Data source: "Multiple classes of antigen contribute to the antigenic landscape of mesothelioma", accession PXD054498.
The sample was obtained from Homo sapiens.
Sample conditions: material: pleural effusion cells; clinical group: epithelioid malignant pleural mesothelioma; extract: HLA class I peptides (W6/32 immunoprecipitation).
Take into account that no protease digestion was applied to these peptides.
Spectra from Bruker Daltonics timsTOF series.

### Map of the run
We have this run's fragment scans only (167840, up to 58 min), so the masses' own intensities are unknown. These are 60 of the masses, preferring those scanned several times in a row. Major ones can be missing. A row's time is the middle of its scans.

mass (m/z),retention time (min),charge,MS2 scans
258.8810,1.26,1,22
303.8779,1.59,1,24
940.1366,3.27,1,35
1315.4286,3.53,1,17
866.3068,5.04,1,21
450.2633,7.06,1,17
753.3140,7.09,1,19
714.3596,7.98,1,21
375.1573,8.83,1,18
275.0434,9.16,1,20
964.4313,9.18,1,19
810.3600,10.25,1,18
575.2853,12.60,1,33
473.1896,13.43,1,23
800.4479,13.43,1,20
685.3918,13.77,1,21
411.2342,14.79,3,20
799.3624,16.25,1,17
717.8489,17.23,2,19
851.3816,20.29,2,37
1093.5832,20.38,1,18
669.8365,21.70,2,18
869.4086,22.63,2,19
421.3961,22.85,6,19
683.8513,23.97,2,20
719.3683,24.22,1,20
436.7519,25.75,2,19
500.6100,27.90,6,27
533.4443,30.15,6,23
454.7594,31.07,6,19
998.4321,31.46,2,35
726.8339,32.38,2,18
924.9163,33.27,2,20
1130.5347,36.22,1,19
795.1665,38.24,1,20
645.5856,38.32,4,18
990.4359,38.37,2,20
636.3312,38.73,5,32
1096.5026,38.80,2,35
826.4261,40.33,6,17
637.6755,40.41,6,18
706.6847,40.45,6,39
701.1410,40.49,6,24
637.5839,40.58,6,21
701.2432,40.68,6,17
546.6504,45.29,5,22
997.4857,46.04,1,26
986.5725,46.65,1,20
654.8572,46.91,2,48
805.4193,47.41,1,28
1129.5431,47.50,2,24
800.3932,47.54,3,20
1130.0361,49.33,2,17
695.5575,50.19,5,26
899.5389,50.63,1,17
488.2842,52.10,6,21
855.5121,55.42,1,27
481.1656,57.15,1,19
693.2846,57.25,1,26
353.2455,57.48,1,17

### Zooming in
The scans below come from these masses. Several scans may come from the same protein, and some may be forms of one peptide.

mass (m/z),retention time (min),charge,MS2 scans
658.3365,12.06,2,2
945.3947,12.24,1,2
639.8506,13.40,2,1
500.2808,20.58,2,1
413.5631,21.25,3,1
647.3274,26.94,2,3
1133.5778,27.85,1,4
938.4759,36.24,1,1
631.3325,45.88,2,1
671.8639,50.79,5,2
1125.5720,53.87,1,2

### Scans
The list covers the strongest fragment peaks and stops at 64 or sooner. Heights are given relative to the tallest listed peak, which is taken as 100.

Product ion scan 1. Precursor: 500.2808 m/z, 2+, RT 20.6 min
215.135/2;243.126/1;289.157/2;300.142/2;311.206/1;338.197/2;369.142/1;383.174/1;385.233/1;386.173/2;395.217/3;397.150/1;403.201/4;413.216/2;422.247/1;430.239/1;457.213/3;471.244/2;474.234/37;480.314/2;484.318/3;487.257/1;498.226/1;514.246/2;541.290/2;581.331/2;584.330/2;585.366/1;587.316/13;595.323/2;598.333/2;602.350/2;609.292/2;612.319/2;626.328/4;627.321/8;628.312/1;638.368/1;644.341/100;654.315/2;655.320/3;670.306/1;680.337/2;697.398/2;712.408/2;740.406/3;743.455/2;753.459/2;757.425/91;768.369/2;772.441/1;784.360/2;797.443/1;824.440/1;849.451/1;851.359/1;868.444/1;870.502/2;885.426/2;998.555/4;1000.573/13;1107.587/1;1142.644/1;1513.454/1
Labelled peaks: 215.14 a_2+ | 243.13 b_2+ | 289.16 y_2+ | 338.20 b_3-H2O+ | 386.17 y_3-NH3+ | 395.22 b_4-H2O+ | 403.20 y_3+ | 457.21 y_4-NH3+ | 474.23 y_4+ | 587.32 y_5+ | 627.32 y_6-NH3+ | 644.34 y_6+ | 740.41 y_7-NH3+ | 757.43 y_7+ | 870.50 y_8+
Candidates, best first:
1. EILGIANNR 0.99
Protein: Fermitin family homolog 3 (FERMT3, Q86UX7)

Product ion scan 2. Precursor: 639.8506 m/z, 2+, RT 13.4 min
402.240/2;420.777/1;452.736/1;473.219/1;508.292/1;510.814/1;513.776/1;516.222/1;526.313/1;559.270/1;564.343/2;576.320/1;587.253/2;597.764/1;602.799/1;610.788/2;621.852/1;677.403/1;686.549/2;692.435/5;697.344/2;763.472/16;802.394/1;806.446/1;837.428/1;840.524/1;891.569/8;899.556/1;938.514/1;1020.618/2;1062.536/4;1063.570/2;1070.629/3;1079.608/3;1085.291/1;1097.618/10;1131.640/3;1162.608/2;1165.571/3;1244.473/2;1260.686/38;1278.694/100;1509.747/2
Labelled peaks: 510.81 y_8++ | 516.22 b_4+ | 559.27 a_5+ | 564.34 y_4+ | 587.25 b_5+ | 692.44 y_5+ | 697.34 b_6-H2O+ | 763.47 y_6+ | 891.57 y_7+ | 1020.62 y_8+ | 1079.61 b_9-H2O+ | 1097.62 b_9+ | 1131.64 y_9-H2O+ | 1278.69 prec+
Candidates, best first:
1. EEEKAKRLLY 0.99
Protein: Zinc finger protein 385A (ZNF385A, Q96PM9) (or a close relative)

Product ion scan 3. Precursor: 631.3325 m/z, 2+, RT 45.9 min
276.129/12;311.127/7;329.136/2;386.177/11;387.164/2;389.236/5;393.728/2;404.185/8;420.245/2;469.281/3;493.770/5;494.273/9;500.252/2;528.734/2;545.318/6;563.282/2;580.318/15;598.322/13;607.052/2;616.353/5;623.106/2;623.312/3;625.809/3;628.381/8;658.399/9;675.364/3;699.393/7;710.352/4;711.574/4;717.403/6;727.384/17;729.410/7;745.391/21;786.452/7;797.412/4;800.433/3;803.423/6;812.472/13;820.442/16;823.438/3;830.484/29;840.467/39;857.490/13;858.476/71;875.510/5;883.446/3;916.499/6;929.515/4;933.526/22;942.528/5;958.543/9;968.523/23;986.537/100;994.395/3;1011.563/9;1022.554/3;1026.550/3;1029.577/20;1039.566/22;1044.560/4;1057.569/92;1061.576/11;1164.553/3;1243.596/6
Labelled peaks: 276.13 y_2+ | 311.13 b_3-H2O+ | 329.14 b_3+ | 386.18 y_3-H2O+ | 387.16 y_3-NH3+ | 404.19 y_3+ | 469.28 int. AQLR | 493.77 b_8++ | 500.25 y_4-NH3+ | 545.32 int. QLRF | 580.32 b_5-H2O+ | 598.32 b_5+ | 717.40 a_6+ | 727.38 b_6-H2O+ | 745.39 b_6+ | 803.42 y_6-NH3+ | 820.44 y_6+ | 830.48 a_7+ | 840.47 b_7-H2O+ | 858.48 b_7+ | 916.50 y_7-NH3+ | 933.53 y_7+ | 958.54 a_8+ | 968.52 b_8-H2O+ | 986.54 b_8+ | 1029.58 a_9+ | 1039.57 b_9-H2O+ | 1044.56 y_8-NH3+ | 1057.57 b_9+ | 1061.58 y_8+
Candidates, best first:
1. EAQLRFIQAW 0.99
Protein: Fermitin family homolog 3 (FERMT3, Q86UX7)

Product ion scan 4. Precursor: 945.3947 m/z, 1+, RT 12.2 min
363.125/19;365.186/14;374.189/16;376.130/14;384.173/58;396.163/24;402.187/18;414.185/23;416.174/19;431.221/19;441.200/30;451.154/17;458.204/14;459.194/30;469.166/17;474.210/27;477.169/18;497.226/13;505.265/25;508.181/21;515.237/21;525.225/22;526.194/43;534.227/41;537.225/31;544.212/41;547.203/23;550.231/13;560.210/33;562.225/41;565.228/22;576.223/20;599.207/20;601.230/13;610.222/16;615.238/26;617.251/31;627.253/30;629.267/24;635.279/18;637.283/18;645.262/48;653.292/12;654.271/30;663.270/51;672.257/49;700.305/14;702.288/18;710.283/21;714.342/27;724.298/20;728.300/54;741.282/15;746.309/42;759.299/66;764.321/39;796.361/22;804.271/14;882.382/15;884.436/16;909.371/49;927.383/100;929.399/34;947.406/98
Labelled peaks: 363.13 int. GCTT | 384.17 y_3+ | 402.19 b_5+ | 441.20 b_6-H2O+ | 469.17 y_4-H2O+ | 526.19 y_5-H2O+ | 534.23 a_7+ | 544.21 y_5+ | 562.23 b_7+ | 615.24 y_6+ | 635.28 a_8+ | 645.26 b_8-H2O+ | 663.27 b_8+ | 672.26 y_7+ | 741.28 y_8-H2O+ | 746.31 b_9-H2O+ | 759.30 y_8+ | 764.32 b_9+ | 927.38 prec-H2O+
Candidates, best first:
1. SVSGAGCTTY 0.99
Protein: RAB7A-interacting MON1-CCZ1 complex subunit 1 (RIMOC1, A6NDU8)

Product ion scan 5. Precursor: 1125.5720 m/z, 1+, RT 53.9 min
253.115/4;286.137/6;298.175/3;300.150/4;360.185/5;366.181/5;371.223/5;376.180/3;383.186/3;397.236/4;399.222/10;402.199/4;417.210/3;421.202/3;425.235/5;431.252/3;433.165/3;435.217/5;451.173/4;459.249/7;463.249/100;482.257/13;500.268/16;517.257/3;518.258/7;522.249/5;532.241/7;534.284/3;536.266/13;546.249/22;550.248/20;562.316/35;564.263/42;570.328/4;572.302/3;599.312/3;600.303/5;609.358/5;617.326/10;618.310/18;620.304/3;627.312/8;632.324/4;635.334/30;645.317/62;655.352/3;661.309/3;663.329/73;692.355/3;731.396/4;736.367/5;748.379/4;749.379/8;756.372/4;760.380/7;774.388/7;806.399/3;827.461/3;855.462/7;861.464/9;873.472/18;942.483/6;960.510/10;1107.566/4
Labelled peaks: 253.12 y_2+ | 286.14 int. GEV | 298.18 int. PIS | 300.15 int. IGE | 383.19 int. GEVP | 397.24 int. VPIS | 399.22 int. IGEV | 435.22 b_4+ | 463.25 y_4+ | 536.27 a_5+ | 546.25 b_5-H2O+ | 562.32 y_5+ | 564.26 b_5+ | 635.33 a_6+ | 645.32 b_6-H2O+ | 663.33 b_6+ | 748.38 y_7+ | 760.38 b_7+ | 855.46 b_8-H2O+ | 861.46 y_8+ | 873.47 b_8+ | 942.48 b_9-H2O+ | 960.51 b_9+ | 1107.57 prec-H2O+
Candidates, best first:
1. YTIGEVPISF 0.99
Protein: Dolichol-phosphate mannosyltransferase subunit 1 (DPM1, O60762)

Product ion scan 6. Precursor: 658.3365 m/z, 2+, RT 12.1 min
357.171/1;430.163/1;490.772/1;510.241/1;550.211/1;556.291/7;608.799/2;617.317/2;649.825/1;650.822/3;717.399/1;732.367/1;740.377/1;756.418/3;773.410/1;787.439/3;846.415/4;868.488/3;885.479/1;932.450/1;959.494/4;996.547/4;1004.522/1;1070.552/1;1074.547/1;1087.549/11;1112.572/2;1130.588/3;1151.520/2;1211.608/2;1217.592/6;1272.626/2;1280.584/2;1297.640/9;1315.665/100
Labelled peaks: 357.17 b_3+ | 430.16 y_3-H2O+ | 556.29 b_9++ | 608.80 y_9++ | 649.83 prec-NH3++ | 732.37 y_5+ | 846.42 y_6+ | 868.49 b_7+ | 959.49 y_7+ | 996.55 b_8+ | 1087.55 y_8+ | 1315.67 prec+
Candidates, best first:
1. VEQINRKQDW 0.99
Protein: Fermitin family homolog 3 (FERMT3, Q86UX7)

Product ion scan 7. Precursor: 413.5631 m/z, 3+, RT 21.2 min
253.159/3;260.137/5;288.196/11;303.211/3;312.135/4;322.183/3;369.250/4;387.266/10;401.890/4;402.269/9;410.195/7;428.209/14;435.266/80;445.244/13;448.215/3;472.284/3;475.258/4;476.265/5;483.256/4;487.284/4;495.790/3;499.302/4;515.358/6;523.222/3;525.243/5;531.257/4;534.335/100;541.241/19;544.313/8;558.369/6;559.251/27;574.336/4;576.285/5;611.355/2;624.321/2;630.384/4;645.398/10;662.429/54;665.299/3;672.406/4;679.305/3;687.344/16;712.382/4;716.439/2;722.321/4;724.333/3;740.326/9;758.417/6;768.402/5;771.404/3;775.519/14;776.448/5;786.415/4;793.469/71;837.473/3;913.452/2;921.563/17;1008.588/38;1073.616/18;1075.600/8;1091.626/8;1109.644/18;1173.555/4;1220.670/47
Labelled peaks: 260.14 int. KM | 322.18 y_2+ | 428.21 b_4-H2O+ | 435.27 y_3+ | 448.22 int. TSKM | 472.28 int. MKVL | 475.26 int. SKMK | 495.79 y_8-H2O++ | 534.34 y_4+ | 559.25 b_5-H2O+ | 645.40 y_5-NH3+ | 662.43 y_5+ | 687.34 b_6-H2O+ | 776.45 y_6-NH3+ | 786.42 b_7-H2O+ | 793.47 y_6+ | 921.56 y_7+ | 1008.59 y_8+ | 1073.62 b_9+ | 1091.63 y_9-H2O+ | 1109.64 y_9+
Candidates, best first:
1. ETSKMKVLRF 0.99
Protein: Melanoma-associated antigen D1 (MAGED1, Q9Y5V3)

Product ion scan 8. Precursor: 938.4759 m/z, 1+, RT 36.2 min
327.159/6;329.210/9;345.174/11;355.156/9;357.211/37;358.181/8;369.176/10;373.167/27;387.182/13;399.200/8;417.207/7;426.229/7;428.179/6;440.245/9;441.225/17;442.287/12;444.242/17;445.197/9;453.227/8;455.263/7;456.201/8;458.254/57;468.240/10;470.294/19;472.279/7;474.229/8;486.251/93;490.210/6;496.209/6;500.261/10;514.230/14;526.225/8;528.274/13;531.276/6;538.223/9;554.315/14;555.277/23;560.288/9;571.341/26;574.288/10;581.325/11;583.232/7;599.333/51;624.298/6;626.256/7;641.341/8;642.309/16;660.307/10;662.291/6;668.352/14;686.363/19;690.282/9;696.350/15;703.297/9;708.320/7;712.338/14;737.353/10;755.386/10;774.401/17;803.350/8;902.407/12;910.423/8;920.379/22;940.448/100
Labelled peaks: 357.21 int. SGVI | 369.18 b_4-H2O+ | 373.17 int. ESGV | 387.18 b_4+ | 453.23 y_4+ | 458.25 a_5+ | 468.24 b_5-H2O+ | 486.25 b_5+ | 571.34 a_6+ | 581.33 b_6-H2O+ | 599.33 b_6+ | 668.35 b_7-H2O+ | 686.36 b_7+ | 696.35 y_7+ | 755.39 b_8-H2O+
Candidates, best first:
1. LESGVISSF 0.99
Protein: von Willebrand factor A domain-containing protein 5A (VWA5A, O00534)

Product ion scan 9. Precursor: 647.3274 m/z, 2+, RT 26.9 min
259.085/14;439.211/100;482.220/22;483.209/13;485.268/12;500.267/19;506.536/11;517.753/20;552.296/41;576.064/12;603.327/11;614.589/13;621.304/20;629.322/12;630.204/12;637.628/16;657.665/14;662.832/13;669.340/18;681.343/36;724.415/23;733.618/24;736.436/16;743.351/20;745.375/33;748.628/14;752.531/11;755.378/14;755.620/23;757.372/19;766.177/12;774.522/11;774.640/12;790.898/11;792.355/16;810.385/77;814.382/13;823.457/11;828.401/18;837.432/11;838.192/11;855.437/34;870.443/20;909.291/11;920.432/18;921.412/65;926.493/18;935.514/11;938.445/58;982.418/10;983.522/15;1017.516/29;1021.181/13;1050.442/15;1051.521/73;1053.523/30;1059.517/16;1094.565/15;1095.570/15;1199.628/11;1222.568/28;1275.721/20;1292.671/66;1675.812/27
Labelled peaks: 259.09 int. EE | 439.21 y_3+ | 500.27 int. EEIK | 517.75 y_8-NH3++ | 552.30 y_4+ | 681.34 y_5+ | 792.36 y_6-H2O+ | 810.39 y_6+ | 837.43 b_7-H2O+ | 855.44 b_7+ | 920.43 y_7-H2O+ | 921.41 y_7-NH3+ | 938.45 y_7+ | 983.52 b_8+ | 1051.52 y_8+ | 1094.57 b_9-H2O+ | 1095.57 b_9-NH3+
Candidates, best first:
1. EILQEEIKEY 0.99
Protein: E3 ubiquitin-protein ligase BRE1B (RNF40, O75150)

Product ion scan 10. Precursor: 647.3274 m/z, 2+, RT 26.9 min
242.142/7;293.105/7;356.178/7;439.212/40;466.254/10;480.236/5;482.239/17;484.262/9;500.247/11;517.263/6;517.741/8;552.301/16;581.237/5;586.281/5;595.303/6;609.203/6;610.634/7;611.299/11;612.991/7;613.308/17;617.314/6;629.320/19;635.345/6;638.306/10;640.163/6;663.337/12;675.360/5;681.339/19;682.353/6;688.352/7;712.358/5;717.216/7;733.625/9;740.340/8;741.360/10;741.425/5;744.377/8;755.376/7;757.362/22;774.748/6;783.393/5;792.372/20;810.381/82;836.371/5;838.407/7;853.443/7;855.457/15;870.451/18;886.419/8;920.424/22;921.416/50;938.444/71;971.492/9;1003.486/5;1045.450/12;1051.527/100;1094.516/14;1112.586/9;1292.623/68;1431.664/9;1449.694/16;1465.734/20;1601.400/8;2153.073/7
Same precursor as scan 9 and at about the same time. The peaks in common include that scan's b_7+, y_3+, y_4+, y_5+, y_6+, y_7+ and y_8+.
Labelled peaks: 293.11 y_2-H2O+ | 439.21 y_3+ | 466.25 b_4-H2O+ | 484.26 b_4+ | 517.26 y_8-H2O++ | 517.74 y_8-NH3++ | 552.30 y_4+ | 595.30 b_5-H2O+ | 613.31 b_5+ | 638.31 prec-H2O++ | 663.34 y_5-H2O+ | 681.34 y_5+ | 682.35 y_5+ isotope | 792.37 y_6-H2O+ | 810.38 y_6+ | 838.41 b_7-NH3+ | 855.46 b_7+ | 920.42 y_7-H2O+ | 921.42 y_7-NH3+ | 938.44 y_7+ | 1051.53 y_8+ | 1112.59 b_9+
Candidates, best first:
1. EILQEEIKEY 0.99
Protein: E3 ubiquitin-protein ligase BRE1B (RNF40, O75150)

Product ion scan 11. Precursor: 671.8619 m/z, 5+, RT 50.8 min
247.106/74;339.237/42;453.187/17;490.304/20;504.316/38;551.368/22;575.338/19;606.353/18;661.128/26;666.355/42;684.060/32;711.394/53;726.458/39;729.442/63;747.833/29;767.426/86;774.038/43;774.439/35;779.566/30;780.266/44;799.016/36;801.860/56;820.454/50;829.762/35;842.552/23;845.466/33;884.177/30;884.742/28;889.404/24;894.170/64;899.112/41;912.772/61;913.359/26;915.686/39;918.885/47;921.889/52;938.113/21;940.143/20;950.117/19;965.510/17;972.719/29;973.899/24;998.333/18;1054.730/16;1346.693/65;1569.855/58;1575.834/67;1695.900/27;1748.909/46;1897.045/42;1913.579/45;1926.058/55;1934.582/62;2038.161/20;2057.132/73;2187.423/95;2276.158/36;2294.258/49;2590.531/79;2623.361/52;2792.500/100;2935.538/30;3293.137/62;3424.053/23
Labelled peaks: -
Candidates, best first: unknown

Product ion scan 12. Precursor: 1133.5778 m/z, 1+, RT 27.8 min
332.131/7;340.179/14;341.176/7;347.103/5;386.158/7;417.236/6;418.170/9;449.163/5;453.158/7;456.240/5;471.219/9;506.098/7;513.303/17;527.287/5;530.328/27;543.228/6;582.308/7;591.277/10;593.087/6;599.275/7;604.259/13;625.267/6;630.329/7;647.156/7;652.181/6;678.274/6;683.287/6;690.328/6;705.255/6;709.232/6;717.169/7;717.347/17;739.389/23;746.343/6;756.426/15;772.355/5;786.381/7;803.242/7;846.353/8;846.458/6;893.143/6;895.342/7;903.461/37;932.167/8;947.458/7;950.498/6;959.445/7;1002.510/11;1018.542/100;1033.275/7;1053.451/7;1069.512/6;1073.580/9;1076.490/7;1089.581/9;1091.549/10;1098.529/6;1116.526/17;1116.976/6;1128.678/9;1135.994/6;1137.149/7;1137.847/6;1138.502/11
Labelled peaks: 417.24 y_3+ | 513.30 y_4-NH3+ | 530.33 y_4+ | 582.31 int. PEIIE | 604.26 b_5+ | 717.35 b_6+ | 739.39 y_6-NH3+ | 756.43 y_6+ | 959.45 b_8+ | 1018.54 y_8+ | 1116.53 prec-NH3+
Candidates, best first:
1. DVYPEIIER 0.99
Protein: Melanoma-associated antigen D1 (MAGED1, Q9Y5V3) (or a close relative)

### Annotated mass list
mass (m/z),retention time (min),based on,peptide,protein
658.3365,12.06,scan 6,VEQINRKQDW,FERMT3
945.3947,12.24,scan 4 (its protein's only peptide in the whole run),SVSGAGCTTY,RIMOC1 (rests on one peptide)
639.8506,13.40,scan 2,EEEKAKRLLY,ZNF385A (or a close relative)
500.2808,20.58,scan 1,EILGIANNR,FERMT3
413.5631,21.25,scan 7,ETSKMKVLRF,MAGED1
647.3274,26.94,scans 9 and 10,EILQEEIKEY,RNF40
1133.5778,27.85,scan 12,DVYPEIIER,MAGED1 (or a close relative)
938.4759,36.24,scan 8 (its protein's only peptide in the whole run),LESGVISSF,VWA5A (rests on one peptide)
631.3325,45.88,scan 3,EAQLRFIQAW,FERMT3
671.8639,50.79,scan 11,unknown,-
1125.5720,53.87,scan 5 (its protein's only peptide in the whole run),YTIGEVPISF,DPM1 (rests on one peptide)

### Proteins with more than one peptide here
- Scans 1, 3 and 6: 3 peptides of Fermitin family homolog 3 (FERMT3, Q86UX7). These scans cover residues 50-59, 538-547 and 569-577 of its 667 residues.
- Scans 7 and 12: 2 peptides of Melanoma-associated antigen D1 (MAGED1, Q9Y5V3). These scans cover residues 507-515 and 641-650 of its 778 residues. 1 of the peptides could also come from a close relative.